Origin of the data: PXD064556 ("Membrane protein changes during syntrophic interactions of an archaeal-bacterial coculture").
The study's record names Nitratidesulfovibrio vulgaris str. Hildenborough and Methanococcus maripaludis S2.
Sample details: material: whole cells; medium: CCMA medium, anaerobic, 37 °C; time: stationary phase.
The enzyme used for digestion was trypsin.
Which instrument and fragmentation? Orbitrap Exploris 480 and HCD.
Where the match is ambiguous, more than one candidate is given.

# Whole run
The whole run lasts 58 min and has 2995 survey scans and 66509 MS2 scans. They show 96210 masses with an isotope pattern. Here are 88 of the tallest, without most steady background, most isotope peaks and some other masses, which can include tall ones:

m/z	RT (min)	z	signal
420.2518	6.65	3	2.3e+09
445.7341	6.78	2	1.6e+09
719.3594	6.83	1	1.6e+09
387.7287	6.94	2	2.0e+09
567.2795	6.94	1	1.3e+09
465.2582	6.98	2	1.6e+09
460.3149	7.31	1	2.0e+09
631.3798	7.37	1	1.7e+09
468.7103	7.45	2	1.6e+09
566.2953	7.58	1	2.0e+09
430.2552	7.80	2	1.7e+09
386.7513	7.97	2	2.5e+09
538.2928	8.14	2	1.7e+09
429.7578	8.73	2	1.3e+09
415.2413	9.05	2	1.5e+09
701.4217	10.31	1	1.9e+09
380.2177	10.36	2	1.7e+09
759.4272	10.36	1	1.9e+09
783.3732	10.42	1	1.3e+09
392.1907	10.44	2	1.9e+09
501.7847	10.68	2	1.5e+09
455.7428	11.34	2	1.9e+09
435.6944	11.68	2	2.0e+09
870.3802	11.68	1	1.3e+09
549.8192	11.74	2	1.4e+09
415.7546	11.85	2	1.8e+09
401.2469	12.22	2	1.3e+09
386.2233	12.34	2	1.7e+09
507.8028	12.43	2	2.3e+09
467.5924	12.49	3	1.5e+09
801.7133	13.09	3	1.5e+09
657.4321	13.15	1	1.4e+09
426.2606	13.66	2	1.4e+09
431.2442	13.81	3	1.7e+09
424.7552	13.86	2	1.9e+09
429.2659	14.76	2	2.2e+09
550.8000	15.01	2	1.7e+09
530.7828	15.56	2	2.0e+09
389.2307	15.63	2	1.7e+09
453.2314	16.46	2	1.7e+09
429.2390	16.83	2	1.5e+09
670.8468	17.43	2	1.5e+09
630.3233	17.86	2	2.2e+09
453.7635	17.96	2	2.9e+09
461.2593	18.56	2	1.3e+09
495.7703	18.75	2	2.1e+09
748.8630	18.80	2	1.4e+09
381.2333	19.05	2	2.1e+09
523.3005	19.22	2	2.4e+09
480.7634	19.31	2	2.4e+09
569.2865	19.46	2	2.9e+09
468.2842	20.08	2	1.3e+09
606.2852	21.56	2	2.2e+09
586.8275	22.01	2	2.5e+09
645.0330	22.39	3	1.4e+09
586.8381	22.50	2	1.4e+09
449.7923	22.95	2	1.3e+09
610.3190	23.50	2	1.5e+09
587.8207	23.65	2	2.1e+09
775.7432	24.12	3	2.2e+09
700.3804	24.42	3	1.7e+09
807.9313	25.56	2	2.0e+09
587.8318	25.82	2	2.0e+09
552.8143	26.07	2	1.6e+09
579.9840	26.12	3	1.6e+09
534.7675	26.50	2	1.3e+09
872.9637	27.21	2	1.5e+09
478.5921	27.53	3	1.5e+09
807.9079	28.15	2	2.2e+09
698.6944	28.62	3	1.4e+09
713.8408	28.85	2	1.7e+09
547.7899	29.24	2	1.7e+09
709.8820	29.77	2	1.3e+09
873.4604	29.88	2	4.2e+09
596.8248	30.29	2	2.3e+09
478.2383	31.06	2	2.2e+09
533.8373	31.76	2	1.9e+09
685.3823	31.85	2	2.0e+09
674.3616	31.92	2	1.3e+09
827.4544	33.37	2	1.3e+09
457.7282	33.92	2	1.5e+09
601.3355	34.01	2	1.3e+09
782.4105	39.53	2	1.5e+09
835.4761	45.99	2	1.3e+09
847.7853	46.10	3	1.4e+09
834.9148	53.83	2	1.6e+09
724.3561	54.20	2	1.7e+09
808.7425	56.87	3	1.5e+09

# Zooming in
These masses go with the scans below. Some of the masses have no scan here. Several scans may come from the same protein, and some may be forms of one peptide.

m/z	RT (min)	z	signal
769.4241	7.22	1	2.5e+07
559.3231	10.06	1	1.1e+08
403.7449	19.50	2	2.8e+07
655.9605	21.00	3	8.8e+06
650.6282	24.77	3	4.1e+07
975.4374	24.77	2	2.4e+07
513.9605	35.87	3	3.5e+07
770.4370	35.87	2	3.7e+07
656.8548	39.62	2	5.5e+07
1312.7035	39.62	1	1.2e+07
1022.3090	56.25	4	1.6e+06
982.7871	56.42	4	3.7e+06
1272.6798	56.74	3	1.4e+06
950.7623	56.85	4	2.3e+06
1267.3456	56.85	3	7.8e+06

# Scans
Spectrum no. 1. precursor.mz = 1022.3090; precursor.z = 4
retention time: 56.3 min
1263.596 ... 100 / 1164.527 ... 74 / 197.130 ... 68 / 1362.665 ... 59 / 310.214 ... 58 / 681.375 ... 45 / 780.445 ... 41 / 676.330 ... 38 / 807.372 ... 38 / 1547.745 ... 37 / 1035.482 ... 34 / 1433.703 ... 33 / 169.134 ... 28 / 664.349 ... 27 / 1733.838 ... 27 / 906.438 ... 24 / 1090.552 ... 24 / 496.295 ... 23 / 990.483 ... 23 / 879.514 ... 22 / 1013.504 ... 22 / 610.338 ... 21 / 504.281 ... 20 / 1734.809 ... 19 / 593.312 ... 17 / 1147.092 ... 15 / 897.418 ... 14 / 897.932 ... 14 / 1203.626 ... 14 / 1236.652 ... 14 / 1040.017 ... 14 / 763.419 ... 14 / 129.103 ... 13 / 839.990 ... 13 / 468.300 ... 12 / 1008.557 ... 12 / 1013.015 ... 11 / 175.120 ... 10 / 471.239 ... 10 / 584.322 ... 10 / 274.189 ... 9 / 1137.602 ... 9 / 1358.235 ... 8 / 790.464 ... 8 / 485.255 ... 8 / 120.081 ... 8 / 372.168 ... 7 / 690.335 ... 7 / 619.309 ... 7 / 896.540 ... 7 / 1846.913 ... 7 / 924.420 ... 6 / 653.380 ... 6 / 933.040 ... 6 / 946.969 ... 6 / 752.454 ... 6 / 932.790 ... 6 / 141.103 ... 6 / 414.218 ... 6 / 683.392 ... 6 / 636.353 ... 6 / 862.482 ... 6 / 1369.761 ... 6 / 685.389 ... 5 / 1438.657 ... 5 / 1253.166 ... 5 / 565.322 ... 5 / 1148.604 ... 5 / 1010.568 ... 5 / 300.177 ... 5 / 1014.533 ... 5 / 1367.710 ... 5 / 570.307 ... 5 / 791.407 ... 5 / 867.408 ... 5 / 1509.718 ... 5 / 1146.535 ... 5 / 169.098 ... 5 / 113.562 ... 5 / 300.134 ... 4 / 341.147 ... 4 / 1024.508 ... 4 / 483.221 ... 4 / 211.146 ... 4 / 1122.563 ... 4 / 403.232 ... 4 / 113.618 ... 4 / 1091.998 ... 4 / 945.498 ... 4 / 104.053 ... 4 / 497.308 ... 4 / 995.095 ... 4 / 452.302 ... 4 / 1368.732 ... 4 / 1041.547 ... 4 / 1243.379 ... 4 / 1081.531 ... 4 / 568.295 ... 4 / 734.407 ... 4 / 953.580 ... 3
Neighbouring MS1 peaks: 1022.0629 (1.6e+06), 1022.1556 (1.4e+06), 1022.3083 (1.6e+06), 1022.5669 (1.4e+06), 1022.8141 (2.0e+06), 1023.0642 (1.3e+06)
Explained peaks:
y1 175.120
y4+++ 169.098
y14++ 791.407
y16++ 897.418
y17++ 946.969
y18++ 990.483
y19++ 1040.017
y20++ 1090.552
y21++ 1147.092
y22++ 1203.626
y23++ 1253.166
y25++ 1358.235
b6 690.335
b9 1014.533
b12 1369.761
b12++ 685.389
b14++ 790.464
b15++ 839.990
b16++ 896.540
y20-H2O++ 1081.531
b18-NH3++ 995.095
imm M 104.053
imm F 120.081
Peptide: KAMEMVKPVLLEPLVLLTVSVPDEFMGDVIGDLSSRR selected as M+2
P(correct): 0.90
Lower-ranked matches: none
Source protein: Elongation factor G (DVU_0881, Q72DP8, Nitratidesulfovibrio vulgaris)

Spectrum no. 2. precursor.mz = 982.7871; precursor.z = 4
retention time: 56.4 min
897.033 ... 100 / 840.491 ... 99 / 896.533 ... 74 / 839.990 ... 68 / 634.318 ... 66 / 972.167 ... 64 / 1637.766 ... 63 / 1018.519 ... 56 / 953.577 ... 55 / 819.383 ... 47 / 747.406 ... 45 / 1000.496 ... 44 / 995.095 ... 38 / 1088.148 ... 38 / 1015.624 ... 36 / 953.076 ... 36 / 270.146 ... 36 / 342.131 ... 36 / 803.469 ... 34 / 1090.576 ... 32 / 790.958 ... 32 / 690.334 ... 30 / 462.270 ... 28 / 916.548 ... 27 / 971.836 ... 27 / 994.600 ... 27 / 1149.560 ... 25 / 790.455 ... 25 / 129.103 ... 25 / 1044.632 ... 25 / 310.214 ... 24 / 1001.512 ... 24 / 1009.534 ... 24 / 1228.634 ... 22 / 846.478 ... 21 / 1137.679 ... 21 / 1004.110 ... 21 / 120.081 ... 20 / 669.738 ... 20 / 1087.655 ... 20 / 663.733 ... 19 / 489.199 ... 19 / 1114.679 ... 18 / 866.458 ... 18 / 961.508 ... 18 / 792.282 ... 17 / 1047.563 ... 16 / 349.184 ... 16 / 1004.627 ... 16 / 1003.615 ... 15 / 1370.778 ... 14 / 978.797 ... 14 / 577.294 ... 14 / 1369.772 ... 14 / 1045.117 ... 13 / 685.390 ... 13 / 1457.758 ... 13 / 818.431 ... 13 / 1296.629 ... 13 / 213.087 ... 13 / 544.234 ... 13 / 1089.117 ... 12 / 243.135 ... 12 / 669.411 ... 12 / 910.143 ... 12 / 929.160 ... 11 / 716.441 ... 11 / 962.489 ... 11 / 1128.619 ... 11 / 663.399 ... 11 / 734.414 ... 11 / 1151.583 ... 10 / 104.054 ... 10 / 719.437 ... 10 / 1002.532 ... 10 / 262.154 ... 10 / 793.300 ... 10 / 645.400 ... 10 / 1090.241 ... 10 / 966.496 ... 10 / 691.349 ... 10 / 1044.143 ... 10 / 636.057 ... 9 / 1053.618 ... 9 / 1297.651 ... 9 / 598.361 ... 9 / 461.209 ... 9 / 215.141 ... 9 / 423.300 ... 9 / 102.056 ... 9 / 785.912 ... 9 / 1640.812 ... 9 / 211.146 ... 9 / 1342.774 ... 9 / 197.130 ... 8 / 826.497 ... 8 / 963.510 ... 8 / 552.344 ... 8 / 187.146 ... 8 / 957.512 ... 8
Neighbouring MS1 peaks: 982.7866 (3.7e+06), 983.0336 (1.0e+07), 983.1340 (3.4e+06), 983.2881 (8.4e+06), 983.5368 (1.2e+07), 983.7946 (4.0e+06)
Explained peaks:
y2 262.154
y3 349.184
y4 462.270
y5 577.294
y6 634.318
y7 747.406
y8 846.478
y9 961.508
y10 1018.519
y11 1149.560
y12 1296.629
y15 1637.766
y15++ 819.383
b6 690.334
b7 818.431
b12 1369.772
b12++ 685.390
b14++ 790.455
b15++ 839.990
b16++ 896.533
b17++ 953.076
b18++ 1003.615
b18+++ 669.411
y10-H2O 1000.496
y10-NH3 1001.512
b18-H2O++ 994.600
b18-NH3++ 995.095
b19-H2O++ 1044.143
b19-NH3++ 1044.632
b20-H2O++ 1087.655
b20-NH3++ 1088.148
b21-NH3++ 1137.679
int(LT-CO) 187.146
int(PV) 197.130
int(PL) 211.146
int(PD) 213.087
int(LT) 215.141
int(LE) 243.135
int(PVL) 310.214
int(PDE) 342.131
int(PVLL) 423.300
int(PDEF) 489.199
int(PVLLE) 552.344
imm E 102.056
imm M 104.054
imm F 120.081
b14++ isotope 790.958
b15++ isotope 840.491
b16++ isotope 897.033
b17++ isotope 953.577
b18++ isotope 1004.110
b12 isotope 1370.778
Peptide: KAMEMVKPVLLEPLVLLTVSVPDEFMGDVIGDLSSR
P(correct): 0.99
Lower-ranked matches: none
Source protein: Elongation factor G (DVU_0881, Q72DP8, Nitratidesulfovibrio vulgaris)

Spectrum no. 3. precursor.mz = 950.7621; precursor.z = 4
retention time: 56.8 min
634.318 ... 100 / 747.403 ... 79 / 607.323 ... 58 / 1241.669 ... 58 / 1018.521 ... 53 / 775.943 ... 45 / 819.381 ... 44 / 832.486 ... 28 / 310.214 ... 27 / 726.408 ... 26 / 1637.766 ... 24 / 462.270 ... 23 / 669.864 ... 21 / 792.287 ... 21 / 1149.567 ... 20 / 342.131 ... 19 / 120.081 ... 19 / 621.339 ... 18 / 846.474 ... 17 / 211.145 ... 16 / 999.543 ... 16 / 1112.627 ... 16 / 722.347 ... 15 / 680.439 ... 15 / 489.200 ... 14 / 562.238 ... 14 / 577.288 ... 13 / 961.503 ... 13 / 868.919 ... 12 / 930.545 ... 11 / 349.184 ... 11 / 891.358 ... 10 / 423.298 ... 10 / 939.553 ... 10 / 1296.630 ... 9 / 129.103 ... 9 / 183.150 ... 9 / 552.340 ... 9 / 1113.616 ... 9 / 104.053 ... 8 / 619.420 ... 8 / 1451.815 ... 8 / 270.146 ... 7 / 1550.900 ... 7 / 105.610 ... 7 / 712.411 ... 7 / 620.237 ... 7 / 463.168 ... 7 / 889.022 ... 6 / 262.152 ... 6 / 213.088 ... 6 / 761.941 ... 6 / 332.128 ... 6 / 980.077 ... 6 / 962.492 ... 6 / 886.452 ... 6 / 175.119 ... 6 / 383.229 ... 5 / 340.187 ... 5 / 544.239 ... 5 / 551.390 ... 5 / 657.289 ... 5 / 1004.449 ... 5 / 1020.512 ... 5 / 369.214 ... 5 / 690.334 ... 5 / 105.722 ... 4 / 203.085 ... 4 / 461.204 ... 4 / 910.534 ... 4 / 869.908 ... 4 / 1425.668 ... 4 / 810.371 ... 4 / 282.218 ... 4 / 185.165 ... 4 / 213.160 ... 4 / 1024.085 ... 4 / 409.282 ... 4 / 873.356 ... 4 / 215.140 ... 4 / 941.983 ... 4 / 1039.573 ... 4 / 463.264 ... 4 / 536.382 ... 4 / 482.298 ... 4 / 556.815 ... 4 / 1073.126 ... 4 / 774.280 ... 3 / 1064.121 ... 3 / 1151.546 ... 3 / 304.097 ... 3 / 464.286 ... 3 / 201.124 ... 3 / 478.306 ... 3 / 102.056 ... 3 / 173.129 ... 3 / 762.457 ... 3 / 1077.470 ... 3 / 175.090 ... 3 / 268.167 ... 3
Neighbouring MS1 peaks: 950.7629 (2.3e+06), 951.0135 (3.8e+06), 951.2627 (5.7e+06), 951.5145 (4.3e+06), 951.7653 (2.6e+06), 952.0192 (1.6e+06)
Compared with scan 2, this peptide measures about 128.10 Da lighter. Shared peaks include scan 2's y7, y8, y9, y10, y11, y12, y15 and y15++. Moved by the same mass, divided by the ion's charge: that scan's b6 to 562.238 (b5 here), b7 to 690.334 (b6 here), b12 to 1241.669 (b11 here), b12++ to 621.339 (b11++ here), b14++ to 726.408 (b13++ here).
Explained peaks:
y1 175.119
y2 262.152
y3 349.184
y4 462.270
y6 634.318
y7 747.403
y8 846.474
y9 961.503
y10 1018.521
y11 1149.567
y12 1296.630
y13 1425.668
y15 1637.766
y15++ 819.381
y16++ 868.919
b2 203.085
b3 332.128
b4 463.168
b5 562.238
b6 690.334
b8 886.452
b9 999.543
b10 1112.627
b10++ 556.815
b11 1241.669
b11++ 621.339
b12++ 669.864
b13 1451.815
b13++ 726.408
b14++ 775.943
b15++ 832.486
b16++ 889.022
b17++ 939.553
y15-H2O++ 810.371
b17-H2O++ 930.545
b18-H2O++ 980.077
b19-NH3++ 1024.085
b20-H2O++ 1073.126
a2 175.090
int(TV-CO) 173.129
int(PL-CO) 183.150
int(VL-CO) 185.165
int(TV) 201.124
int(PL) 211.145
int(PD) 213.088
int(VL) 213.160
int(LT) 215.140
int(MGD) 304.097
int(PVL) 310.214
int(LEP) 340.187
int(PDE) 342.131
int(VSVP) 383.229
int(PVLL) 423.298
int(PDEF) 489.200
int(PLVLL) 536.382
int(PVLLE) 552.340
int(PDEFM) 620.237
imm E 102.056
imm M 104.053
imm F 120.081
Peptide: AMEMVKPVLLEPLVLLTVSVPDEFMGDVIGDLSSR
P(correct): 0.99
Lower-ranked matches: none
Source protein: Elongation factor G (DVU_0881, Q72DP8, Nitratidesulfovibrio vulgaris)

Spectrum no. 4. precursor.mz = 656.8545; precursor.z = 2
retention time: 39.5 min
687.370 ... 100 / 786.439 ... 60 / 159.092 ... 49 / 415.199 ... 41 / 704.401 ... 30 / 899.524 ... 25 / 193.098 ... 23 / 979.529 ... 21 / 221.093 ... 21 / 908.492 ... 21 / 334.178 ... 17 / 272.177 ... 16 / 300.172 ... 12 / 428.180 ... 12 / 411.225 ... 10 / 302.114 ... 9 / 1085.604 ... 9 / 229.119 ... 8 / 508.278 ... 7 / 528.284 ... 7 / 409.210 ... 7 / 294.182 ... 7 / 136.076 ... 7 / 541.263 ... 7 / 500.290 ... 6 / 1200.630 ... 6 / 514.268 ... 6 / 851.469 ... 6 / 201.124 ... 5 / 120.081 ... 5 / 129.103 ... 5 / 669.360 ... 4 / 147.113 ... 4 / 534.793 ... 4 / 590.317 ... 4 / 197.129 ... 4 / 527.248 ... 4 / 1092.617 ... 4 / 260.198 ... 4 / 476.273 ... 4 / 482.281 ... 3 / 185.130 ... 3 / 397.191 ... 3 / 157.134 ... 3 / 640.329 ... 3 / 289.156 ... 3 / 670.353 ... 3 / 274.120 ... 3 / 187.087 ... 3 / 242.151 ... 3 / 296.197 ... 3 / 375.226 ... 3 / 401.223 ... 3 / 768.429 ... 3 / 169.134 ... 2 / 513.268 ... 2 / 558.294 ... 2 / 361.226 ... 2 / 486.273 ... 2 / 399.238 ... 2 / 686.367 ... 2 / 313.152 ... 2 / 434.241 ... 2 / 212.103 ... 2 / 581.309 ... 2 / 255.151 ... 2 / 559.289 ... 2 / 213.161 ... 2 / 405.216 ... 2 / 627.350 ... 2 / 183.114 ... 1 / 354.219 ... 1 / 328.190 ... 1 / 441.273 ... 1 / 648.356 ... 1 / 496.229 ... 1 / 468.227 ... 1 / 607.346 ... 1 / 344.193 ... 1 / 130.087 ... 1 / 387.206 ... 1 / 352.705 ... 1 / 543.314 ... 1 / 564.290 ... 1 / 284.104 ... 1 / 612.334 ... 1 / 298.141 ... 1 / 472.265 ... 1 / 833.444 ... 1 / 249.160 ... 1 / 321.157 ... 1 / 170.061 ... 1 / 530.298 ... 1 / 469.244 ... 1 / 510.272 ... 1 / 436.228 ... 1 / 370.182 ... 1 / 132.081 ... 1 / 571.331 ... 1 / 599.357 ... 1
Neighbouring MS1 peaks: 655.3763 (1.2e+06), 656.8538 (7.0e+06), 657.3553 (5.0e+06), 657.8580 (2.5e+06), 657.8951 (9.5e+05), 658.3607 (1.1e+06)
Explained peaks:
y1 147.113
y2 294.182
y3 409.210
y4 508.278
y5 607.346
y6 704.401
y6++ 352.705
y7 851.469
y8 908.492
y9 979.529
y10 1092.617
b2 221.093
b3 334.178
b4 405.216
y1-H2O 129.103
y1-NH3 130.087
y5-NH3 590.317
y6-NH3 687.370
y6-NH3++ 344.193
b4-H2O 387.206
a2 193.098
int(LA-CO) 157.134
int(PV-CO) 169.134
int(LA) 185.130
int(PV) 197.129
int(LAG) 242.151
int(PVV) 296.197
int(GFPV) 401.223
int(PVVD) 411.225
int(PVVDF) 558.294
imm F 120.081
imm Y 136.076
Peptide: GYLAGFPVVDFK
P(correct): 0.99
Lower-ranked matches: none
Source protein: Elongation factor G (DVU_0881, Q72DP8, Nitratidesulfovibrio vulgaris)

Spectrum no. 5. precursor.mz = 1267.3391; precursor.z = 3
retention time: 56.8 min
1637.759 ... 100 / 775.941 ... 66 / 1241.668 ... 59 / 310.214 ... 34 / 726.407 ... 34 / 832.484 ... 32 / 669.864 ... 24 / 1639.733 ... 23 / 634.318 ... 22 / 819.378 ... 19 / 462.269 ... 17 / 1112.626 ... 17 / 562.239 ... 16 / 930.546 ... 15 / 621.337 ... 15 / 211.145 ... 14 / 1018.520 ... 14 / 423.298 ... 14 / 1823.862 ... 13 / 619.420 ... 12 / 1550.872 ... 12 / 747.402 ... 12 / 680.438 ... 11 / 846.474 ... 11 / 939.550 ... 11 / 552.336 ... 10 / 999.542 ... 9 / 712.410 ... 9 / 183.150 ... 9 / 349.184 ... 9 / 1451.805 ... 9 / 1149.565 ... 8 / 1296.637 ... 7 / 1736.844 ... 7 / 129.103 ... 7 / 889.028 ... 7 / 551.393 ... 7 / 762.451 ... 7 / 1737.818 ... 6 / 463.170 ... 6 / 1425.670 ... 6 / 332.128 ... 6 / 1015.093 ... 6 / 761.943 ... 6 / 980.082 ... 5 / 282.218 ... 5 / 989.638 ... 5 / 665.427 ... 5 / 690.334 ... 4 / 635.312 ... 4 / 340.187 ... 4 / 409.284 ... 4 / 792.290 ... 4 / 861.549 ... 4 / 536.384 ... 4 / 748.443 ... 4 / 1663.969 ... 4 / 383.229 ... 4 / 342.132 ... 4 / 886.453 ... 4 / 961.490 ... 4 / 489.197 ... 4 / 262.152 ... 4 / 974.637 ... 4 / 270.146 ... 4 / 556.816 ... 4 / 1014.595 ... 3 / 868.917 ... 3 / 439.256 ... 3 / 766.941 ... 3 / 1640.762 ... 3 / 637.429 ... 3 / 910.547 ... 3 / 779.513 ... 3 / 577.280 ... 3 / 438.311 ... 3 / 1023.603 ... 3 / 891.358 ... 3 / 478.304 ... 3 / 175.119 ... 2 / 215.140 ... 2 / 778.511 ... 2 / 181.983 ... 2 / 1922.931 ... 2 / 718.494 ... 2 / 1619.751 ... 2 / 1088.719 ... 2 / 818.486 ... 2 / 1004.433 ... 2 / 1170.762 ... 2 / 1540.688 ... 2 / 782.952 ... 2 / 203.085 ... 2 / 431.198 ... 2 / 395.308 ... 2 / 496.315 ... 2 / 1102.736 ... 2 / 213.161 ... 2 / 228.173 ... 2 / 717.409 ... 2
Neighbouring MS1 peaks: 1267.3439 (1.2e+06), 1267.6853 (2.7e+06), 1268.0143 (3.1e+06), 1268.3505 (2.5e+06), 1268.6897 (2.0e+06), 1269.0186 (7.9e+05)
Same neutral mass as scan 3, in a different charge state and at about the same time. Shared peaks include that scan's y9, y10, y11, y12, y13, y15, y15++ and y16++.
Explained peaks:
y1 175.119
y2 262.152
y3 349.184
y4 462.269
y6 634.318
y7 747.402
y8 846.474
y9 961.490
y10 1018.520
y11 1149.565
y12 1296.637
y13 1425.670
y14 1540.688
y15 1637.759
y15++ 819.378
y16++ 868.917
y17 1823.862
y18 1922.931
b2 203.085
b3 332.128
b4 463.170
b5 562.239
b6 690.334
b8 886.453
b9 999.542
b10 1112.626
b10++ 556.816
b11 1241.668
b11++ 621.337
b12++ 669.864
b13 1451.805
b13++ 726.407
b14 1550.872
b14++ 775.941
b15 1663.969
b15++ 832.484
b16++ 889.028
b17++ 939.550
y15-H2O 1619.751
b13-H2O++ 717.409
b14-H2O++ 766.941
b17-H2O++ 930.546
b18-H2O++ 980.082
b19-H2O++ 1023.603
int(PL-CO) 183.150
int(PL) 211.145
int(VL) 213.161
int(LT) 215.140
int(VK) 228.173
int(PVL) 310.214
int(LEP) 340.187
int(PDE) 342.132
int(VSVP) 383.229
int(PVLL) 423.298
int(KPVL) 438.311
int(EPLV) 439.256
int(PDEF) 489.197
int(PLVLL) 536.384
int(PLVLLT) 637.429
Peptide: AMEMVKPVLLEPLVLLTVSVPDEFMGDVIGDLSSR
P(correct): 0.99
Lower-ranked matches: none
Source protein: Elongation factor G (DVU_0881, Q72DP8, Nitratidesulfovibrio vulgaris)

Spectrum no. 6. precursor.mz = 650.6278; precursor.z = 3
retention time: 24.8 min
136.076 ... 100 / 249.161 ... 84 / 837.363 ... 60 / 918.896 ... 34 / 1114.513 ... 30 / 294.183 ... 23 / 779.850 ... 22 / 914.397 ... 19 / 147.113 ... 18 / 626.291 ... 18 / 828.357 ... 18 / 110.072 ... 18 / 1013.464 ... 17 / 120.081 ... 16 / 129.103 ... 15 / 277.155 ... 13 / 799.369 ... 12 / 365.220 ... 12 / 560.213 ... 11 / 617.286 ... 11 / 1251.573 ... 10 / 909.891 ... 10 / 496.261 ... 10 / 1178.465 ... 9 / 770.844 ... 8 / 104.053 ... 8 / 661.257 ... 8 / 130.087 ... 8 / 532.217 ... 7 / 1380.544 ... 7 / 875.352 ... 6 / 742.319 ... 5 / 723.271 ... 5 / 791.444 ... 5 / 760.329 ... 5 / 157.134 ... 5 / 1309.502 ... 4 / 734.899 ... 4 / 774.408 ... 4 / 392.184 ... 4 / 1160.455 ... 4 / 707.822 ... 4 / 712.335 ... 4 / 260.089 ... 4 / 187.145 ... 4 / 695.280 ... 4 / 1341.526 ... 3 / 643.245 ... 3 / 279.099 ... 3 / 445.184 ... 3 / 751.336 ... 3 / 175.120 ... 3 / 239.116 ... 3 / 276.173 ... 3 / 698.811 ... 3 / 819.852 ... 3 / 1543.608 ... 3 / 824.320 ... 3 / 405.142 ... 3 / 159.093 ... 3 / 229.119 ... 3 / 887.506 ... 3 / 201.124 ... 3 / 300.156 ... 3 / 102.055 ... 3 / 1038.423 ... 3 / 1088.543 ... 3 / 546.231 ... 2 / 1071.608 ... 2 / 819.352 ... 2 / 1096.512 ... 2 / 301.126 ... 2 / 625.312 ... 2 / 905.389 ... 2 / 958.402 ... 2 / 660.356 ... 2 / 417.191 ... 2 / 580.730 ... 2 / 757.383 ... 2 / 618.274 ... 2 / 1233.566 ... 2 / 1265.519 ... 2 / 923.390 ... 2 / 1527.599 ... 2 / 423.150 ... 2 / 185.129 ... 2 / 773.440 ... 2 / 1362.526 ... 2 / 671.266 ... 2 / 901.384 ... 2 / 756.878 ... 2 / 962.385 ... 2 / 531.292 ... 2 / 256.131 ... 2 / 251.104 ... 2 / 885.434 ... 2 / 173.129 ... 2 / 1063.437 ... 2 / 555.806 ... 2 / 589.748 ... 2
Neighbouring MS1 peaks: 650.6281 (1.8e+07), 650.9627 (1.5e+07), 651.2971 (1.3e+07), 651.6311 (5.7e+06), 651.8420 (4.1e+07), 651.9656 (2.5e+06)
Explained peaks:
y1 147.113
y2 294.183
y3 365.220
y4 496.261
y6 712.335
y7 799.369
y8 914.397
y9 1013.464
y10 1114.513
y11 1251.573
y11++ 626.291
y12++ 707.822
y13++ 751.336
y14++ 779.850
y15++ 837.363
y16++ 918.896
b2 277.155
b3 392.184
y1-H2O 129.103
y1-NH3 130.087
y2-H2O 276.173
y10-H2O 1096.512
y11-H2O 1233.566
y11-H2O++ 617.286
y12-H2O++ 698.811
y14-H2O++ 770.844
y15-H2O++ 828.357
y16-H2O++ 909.891
a2 249.161
int(TV-CO) 173.129
int(TV) 201.124
int(HT) 239.116
int(SY) 251.104
int(DGS) 260.089
int(YD) 279.099
int(YDGS) 423.150
int(GSYH) 445.184
imm E 102.055
imm M 104.053
imm H 110.072
imm F 120.081
imm Y 136.076
Peptide: LYDGSYHTVDSSEMAFK
P(correct): 0.99
Lower-ranked matches: none
Source protein: Elongation factor G (DVU_0881, Q72DP8, Nitratidesulfovibrio vulgaris)

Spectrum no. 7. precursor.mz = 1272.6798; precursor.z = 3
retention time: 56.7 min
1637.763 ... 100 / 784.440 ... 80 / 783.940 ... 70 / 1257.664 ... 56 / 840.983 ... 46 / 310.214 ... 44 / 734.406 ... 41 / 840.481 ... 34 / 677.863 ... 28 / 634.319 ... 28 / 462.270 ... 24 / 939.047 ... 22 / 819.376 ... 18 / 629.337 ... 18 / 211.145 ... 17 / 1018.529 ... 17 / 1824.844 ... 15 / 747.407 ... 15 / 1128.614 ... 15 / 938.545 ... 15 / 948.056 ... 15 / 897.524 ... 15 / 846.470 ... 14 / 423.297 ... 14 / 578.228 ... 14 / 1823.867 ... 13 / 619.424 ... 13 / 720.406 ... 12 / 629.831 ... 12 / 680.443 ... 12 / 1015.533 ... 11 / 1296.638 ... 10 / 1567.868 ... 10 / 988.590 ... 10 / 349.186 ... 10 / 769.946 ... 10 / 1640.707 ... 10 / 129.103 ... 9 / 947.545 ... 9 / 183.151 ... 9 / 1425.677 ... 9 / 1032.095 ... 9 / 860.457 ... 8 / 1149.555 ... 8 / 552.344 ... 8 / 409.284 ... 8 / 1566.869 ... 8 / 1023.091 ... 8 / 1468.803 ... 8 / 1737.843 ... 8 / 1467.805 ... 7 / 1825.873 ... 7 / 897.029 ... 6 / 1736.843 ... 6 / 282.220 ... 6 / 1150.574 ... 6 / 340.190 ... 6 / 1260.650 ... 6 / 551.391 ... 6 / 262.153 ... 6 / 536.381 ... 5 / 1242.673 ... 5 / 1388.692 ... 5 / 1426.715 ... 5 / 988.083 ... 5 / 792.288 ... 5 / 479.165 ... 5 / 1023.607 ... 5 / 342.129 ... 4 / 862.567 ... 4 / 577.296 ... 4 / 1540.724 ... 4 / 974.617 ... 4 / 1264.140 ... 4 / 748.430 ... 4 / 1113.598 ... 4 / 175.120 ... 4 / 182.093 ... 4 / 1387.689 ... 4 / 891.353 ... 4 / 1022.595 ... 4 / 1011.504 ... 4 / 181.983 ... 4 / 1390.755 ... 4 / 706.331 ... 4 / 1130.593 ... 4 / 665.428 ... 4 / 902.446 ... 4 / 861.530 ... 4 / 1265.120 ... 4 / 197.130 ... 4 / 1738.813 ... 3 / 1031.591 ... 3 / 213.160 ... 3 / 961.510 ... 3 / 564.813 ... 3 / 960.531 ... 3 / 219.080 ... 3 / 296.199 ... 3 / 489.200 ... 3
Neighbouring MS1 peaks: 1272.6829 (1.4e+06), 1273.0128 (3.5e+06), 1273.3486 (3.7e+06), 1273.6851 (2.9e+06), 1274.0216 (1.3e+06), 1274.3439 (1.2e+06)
Against scan 3, this peptide measures about 16.00 Da heavier. The peaks in common include scan 3's y8, y9, y10, y11, y12, y13, y15 and y15++. Shifted by that mass: that scan's b2 to 219.080, b4 to 479.165, b5 to 578.228, b6 to 706.331, b8 to 902.446.
Explained peaks:
y1 175.120
y2 262.153
y3 349.186
y4 462.270
y5 577.296
y6 634.319
y7 747.407
y8 846.470
y9 961.510
y10 1018.529
y11 1149.555
y12 1296.638
y13 1425.677
y14 1540.724
y15 1637.763
y15++ 819.376
y16 1736.843
y17 1823.867
b2 219.080
b4 479.165
b5 578.228
b6 706.331
b8 902.446
b9 1015.533
b10 1128.614
b10++ 564.813
b11 1257.664
b11++ 629.337
b12++ 677.863
b13 1467.805
b13++ 734.406
b14 1566.869
b14++ 783.940
b15++ 840.481
b16++ 897.029
b17++ 947.545
b17-H2O++ 938.545
b17-NH3++ 939.047
b18-H2O++ 988.083
b19-H2O++ 1031.591
b19-NH3++ 1032.095
b25-H2O++ 1390.755
int(PL-CO) 183.151
int(PV) 197.130
int(PL) 211.145
int(VL) 213.160
int(PVL) 310.214
int(LEP) 340.190
int(PDE) 342.129
int(PVLL) 423.297
int(PDEF) 489.200
int(PLVLL) 536.381
int(PVLLE) 552.344
b14++ isotope 784.440
b15++ isotope 840.983
b18-H2O++ isotope 988.590
b13 isotope 1468.803
b14 isotope 1567.868
y16 isotope 1737.843
Peptide: AM[+15.9949]EMVKPVLLEPLVLLTVSVPDEFMGDVIGDLSSR
P(correct): 0.65
Lower-ranked matches: AMEM[+15.9949]VKPVLLEPLVLLTVSVPDEFMGDVIGDLSSR 0.30
The fragments leave the site open.
Source protein: Elongation factor G (DVU_0881, Q72DP8, Nitratidesulfovibrio vulgaris)

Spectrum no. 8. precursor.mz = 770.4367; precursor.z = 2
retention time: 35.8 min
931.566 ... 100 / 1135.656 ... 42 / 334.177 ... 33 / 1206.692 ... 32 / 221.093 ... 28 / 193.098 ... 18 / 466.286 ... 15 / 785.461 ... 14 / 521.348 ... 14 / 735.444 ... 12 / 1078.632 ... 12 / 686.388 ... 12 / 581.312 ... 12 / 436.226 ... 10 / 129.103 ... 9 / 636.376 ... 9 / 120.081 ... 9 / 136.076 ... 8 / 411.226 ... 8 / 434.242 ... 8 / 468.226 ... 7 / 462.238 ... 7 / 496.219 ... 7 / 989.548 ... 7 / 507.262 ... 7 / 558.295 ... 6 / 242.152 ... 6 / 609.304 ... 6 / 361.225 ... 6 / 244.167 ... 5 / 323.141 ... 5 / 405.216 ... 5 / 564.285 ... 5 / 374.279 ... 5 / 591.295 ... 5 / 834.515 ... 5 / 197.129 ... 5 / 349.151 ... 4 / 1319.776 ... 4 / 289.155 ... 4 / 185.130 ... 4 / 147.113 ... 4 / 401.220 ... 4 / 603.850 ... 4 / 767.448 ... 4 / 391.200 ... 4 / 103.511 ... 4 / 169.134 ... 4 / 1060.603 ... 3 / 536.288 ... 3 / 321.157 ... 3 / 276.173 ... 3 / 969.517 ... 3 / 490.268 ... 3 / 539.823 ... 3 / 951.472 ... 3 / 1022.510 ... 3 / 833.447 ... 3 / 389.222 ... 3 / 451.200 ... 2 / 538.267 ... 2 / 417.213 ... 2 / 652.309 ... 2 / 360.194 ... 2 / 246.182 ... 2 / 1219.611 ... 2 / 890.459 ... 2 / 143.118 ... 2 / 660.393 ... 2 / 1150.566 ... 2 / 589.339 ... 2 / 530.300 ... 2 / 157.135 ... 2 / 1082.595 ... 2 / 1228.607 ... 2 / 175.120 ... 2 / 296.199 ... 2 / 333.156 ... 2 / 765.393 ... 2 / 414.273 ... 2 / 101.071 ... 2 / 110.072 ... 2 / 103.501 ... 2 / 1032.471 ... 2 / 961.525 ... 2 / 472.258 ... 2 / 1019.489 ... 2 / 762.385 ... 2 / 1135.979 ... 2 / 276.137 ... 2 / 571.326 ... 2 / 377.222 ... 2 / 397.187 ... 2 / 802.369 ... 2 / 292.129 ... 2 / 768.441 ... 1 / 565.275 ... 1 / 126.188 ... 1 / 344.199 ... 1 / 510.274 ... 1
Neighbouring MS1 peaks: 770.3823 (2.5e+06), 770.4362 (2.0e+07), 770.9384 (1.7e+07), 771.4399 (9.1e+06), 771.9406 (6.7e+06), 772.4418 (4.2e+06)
Relative to scan 4, this peptide measures about 227.16 Da heavier. Shared peaks include that scan's b2, b3, b4 and y1. Shifted by that mass: scan 4's y2 to 521.348 (y4 here), y3 to 636.376 (y5 here), y4 to 735.444 (y6 here), y5 to 834.515 (y7 here), y6 to 931.566 (y8 here).
Explained peaks:
y1 147.113
y2 246.182
y3 374.279
y4 521.348
y5 636.376
y6 735.444
y7 834.515
y8 931.566
y8++ 466.286
y9 1078.632
y9++ 539.823
y10 1135.656
y11 1206.692
y11++ 603.850
y12 1319.776
y12++ 660.393
b2 221.093
b3 334.177
b4 405.216
b5 462.238
b6 609.304
y1-H2O 129.103
b6-H2O 591.295
a2 193.098
a4 377.222
a5 434.242
a6 581.312
int(LA-CO) 157.135
int(PV-CO) 169.134
int(LA) 185.130
int(PV) 197.129
int(LAG) 242.152
int(AGF) 276.137
int(FK) 276.173
int(PVV) 296.199
int(FPV) 344.199
int(LAGF) 389.222
int(DFK) 391.200
int(GFPV) 401.220
int(PVVD) 411.226
int(VDFK) 490.268
int(PVVDF) 558.295
int(PVVDFK) 686.388
imm F 120.081
imm Y 136.076
Peptide: GYLAGFPVVDFKVK
P(correct): 0.99
Lower-ranked matches: none
Source protein: Elongation factor G (DVU_0881, Q72DP8, Nitratidesulfovibrio vulgaris)

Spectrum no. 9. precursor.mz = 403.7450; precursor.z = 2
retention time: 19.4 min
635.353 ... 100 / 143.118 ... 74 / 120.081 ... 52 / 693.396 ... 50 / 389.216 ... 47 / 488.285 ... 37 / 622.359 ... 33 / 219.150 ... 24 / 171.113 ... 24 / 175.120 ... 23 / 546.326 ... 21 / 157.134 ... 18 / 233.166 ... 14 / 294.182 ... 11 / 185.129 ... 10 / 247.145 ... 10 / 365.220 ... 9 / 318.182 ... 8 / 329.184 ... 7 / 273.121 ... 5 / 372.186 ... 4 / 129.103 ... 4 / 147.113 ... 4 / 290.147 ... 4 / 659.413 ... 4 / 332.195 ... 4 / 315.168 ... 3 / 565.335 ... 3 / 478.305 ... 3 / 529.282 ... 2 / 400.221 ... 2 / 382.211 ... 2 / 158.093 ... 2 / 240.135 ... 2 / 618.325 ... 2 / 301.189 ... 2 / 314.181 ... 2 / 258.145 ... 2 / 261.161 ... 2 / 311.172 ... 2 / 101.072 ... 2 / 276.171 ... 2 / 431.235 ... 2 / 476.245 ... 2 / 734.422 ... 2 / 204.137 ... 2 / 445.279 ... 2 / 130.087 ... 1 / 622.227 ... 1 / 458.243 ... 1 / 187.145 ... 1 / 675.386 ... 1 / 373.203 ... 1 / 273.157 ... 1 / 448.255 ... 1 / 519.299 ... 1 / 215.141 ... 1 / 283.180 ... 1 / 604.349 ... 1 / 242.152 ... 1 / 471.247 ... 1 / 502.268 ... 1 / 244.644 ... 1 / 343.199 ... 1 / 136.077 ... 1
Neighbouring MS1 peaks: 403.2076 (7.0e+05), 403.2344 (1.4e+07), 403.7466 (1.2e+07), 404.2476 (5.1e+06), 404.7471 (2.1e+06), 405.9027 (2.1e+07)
Explained peaks:
y1 147.113
y2 294.182
y3 365.220
y4 478.305
y5 565.335
y6 622.359
y7 693.396
b2 185.129
b3 242.152
b4 329.184
y1-H2O 129.103
y1-NH3 130.087
y2-H2O 276.171
y6-H2O 604.349
y7-H2O 675.386
b4-H2O 311.172
a2 157.134
a4 301.189
int(GSI-H2O) 240.135
int(GSI) 258.145
imm F 120.081
Peptide: IAGSIAFK
P(correct): 0.99
Lower-ranked matches: none
Source protein: Elongation factor G (DVU_0881, Q72DP8, Nitratidesulfovibrio vulgaris)
Likely co-fragmented peptide: AVFVVDR/2 at m/z 403.23, with b2 171.113, y1 175.120, y2 290.147, b3 318.182, y3 389.216, y4 488.285, y5 635.353, y6 734.422

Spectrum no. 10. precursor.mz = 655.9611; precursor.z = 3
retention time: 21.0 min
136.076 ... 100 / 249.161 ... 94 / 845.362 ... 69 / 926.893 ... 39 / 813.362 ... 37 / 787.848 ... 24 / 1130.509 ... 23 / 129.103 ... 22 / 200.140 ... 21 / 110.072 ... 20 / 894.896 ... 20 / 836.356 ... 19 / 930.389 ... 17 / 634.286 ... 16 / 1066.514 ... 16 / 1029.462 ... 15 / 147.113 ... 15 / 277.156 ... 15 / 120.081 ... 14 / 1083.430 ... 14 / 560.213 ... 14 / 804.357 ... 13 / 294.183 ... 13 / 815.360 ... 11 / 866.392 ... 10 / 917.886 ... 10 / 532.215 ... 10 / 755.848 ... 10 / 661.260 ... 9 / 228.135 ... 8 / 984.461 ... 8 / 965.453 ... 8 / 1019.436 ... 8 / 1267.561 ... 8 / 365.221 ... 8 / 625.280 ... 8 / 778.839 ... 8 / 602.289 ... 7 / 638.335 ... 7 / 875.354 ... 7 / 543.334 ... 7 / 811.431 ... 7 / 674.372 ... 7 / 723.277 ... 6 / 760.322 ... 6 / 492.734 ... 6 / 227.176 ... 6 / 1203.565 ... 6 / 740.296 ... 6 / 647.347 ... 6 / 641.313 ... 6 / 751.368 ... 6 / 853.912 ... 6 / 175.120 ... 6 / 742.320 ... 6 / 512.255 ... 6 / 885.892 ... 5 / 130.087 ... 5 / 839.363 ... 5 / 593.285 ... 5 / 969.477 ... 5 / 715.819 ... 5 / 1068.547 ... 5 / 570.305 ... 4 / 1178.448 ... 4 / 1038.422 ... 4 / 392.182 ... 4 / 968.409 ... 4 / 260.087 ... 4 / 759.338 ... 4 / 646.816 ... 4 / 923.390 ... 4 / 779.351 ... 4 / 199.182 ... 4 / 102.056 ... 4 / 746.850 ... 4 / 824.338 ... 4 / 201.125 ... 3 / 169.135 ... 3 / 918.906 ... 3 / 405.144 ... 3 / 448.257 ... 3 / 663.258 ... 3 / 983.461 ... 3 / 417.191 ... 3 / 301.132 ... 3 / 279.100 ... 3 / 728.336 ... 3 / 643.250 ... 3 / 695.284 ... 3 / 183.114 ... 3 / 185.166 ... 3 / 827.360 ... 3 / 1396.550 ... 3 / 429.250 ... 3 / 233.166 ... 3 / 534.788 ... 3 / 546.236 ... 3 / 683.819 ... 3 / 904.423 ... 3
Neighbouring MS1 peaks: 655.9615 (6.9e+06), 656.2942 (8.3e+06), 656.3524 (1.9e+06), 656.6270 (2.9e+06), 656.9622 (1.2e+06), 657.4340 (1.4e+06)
Compared with scan 6, this peptide measures about 16.00 Da heavier. Shared peaks include scan 6's b2, b3, y1, y2 and y3. Shifted by that mass: scan 6's y4 to 512.255, y6 to 728.336, y7 to 815.360, y8 to 930.389, y9 to 1029.462.
Explained peaks:
y1 147.113
y2 294.183
y3 365.221
y3++ 183.114
y4 512.255
y6 728.336
y7 815.360
y8 930.389
y9 1029.462
y10 1130.509
y11 1267.561
y11++ 634.286
y12++ 715.819
y13++ 759.338
y14++ 787.848
y15++ 845.362
y16++ 926.893
b2 277.156
b3 392.182
b7 836.356
y1-H2O 129.103
y1-NH3 130.087
y4-CH4SO 448.257
y7-CH4SO 751.368
y8-CH4SO 866.392
y10-CH4SO 1066.514
y11-CH4SO 1203.565
y11-CH4SO++ 602.289
y11-H2O++ 625.280
y12-CH4SO++ 683.819
y14-CH4SO++ 755.848
y14-H2O++ 778.839
y15-CH4SO++ 813.362
y16-CH4SO++ 894.896
y16-H2O++ 917.886
a2 249.161
int(TV) 201.125
int(DGS) 260.087
int(YD) 279.100
int(YH) 301.132
imm E 102.056
imm H 110.072
imm F 120.081
imm Y 136.076
Peptide: LYDGSYHTVDSSEM[+15.9949]AFK
P(correct): 0.99
Lower-ranked matches: none
Source protein: Elongation factor G (DVU_0881, Q72DP8, Nitratidesulfovibrio vulgaris)

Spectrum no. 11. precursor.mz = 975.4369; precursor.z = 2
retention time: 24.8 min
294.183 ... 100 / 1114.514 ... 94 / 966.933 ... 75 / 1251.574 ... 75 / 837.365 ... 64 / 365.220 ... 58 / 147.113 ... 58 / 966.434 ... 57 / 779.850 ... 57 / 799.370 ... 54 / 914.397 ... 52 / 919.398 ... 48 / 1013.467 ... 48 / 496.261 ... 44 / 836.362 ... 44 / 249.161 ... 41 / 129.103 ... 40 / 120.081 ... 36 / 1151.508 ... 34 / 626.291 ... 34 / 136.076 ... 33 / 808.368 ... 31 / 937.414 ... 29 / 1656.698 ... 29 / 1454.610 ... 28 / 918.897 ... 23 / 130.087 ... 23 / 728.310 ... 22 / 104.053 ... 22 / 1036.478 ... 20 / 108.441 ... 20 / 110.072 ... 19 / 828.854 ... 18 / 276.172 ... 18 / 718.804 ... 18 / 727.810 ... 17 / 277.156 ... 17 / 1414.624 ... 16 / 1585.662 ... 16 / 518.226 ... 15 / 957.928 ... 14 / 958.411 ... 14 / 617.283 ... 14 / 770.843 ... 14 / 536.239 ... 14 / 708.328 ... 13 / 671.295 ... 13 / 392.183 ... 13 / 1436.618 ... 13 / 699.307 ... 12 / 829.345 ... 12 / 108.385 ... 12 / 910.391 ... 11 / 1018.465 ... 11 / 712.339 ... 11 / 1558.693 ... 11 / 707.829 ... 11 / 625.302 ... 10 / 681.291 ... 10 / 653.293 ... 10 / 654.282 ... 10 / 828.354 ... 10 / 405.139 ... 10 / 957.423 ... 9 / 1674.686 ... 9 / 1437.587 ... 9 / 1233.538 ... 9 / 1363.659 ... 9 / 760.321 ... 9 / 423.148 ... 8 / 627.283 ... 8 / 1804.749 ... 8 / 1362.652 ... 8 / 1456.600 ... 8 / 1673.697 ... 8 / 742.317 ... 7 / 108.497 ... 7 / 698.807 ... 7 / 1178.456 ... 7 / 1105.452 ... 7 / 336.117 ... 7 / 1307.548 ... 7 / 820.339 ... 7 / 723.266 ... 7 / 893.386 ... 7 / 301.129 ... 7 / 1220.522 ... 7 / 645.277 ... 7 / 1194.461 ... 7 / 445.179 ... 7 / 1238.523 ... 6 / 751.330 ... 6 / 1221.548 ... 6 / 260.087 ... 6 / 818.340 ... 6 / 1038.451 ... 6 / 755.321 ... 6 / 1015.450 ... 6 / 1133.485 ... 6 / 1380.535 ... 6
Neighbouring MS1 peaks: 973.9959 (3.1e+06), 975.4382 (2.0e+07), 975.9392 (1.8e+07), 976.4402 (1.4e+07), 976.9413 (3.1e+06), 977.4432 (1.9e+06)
Same neutral mass as scan 6, in a different charge state and at about the same time. Shared peaks include scan 6's y9, y10, y11, y11++, y12++, y14++, y15++ and y16++.
Explained peaks:
y1 147.113
y2 294.183
y3 365.220
y4 496.261
y5 625.302
y6 712.339
y7 799.370
y8 914.397
y9 1013.467
y10 1114.514
y11 1251.574
y11++ 626.291
y12++ 707.829
y14 1558.693
y14++ 779.850
y15++ 837.365
y16++ 918.897
b2 277.156
b3 392.183
b5 536.239
b6 699.307
b7 836.362
b8 937.414
b9 1036.478
b10 1151.508
b13 1454.610
b13++ 727.810
b14 1585.662
b15 1656.698
b15++ 828.854
y1-H2O 129.103
y1-NH3 130.087
y2-H2O 276.172
y11-H2O++ 617.283
y14-H2O++ 770.843
y15-H2O++ 828.354
y16-NH3++ 910.391
b5-H2O 518.226
b6-H2O 681.291
b8-H2O 919.398
b9-H2O 1018.465
b11-H2O 1220.522
b12-H2O++ 654.282
b13-H2O++ 718.804
b16-H2O++ 893.386
a2 249.161
a7 808.368
parent-H2O++ 966.434
parent-NH3++ 966.933
int(DGS) 260.087
int(YH) 301.129
imm M 104.053
imm H 110.072
imm F 120.081
imm Y 136.076
y12++ isotope 708.328
b13++ isotope 728.310
Peptide: LYDGSYHTVDSSEMAFK
P(correct): 0.99
Lower-ranked matches: none
Source protein: Elongation factor G (DVU_0881, Q72DP8, Nitratidesulfovibrio vulgaris)

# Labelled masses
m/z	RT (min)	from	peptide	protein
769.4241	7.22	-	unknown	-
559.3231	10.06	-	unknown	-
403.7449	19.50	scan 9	IAGSIAFK	Elongation factor G (Q72DP8)
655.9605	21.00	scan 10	LYDGSYHTVDSSEM[+15.9949]AFK	Elongation factor G (Q72DP8)
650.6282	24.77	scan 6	LYDGSYHTVDSSEMAFK	Elongation factor G (Q72DP8)
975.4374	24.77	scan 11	LYDGSYHTVDSSEMAFK	Elongation factor G (Q72DP8)
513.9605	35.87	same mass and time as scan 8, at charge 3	GYLAGFPVVDFKVK	Elongation factor G (Q72DP8)
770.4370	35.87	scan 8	GYLAGFPVVDFKVK	Elongation factor G (Q72DP8)
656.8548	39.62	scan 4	GYLAGFPVVDFK	Elongation factor G (Q72DP8)
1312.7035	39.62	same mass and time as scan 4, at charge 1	GYLAGFPVVDFK	Elongation factor G (Q72DP8)
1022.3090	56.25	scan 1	KAMEMVKPVLLEPLVLLTVSVPDEFMGDVIGDLSSRR selected as M+2	Elongation factor G (Q72DP8)
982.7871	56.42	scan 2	KAMEMVKPVLLEPLVLLTVSVPDEFMGDVIGDLSSR	Elongation factor G (Q72DP8)
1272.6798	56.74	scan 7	AM[+15.9949]EMVKPVLLEPLVLLTVSVPDEFMGDVIGDLSSR (site uncertain)	Elongation factor G (Q72DP8)
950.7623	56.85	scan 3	AMEMVKPVLLEPLVLLTVSVPDEFMGDVIGDLSSR	Elongation factor G (Q72DP8)
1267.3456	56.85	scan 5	AMEMVKPVLLEPLVLLTVSVPDEFMGDVIGDLSSR	Elongation factor G (Q72DP8)

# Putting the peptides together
- Scans 1, 2, 3, 4, 5, 6, 7, 8, 9, 10 and 11: 7 peptides of Elongation factor G (DVU_0881, Q72DP8, Nitratidesulfovibrio vulgaris). These scans cover residues 543-618 of its 688 residues.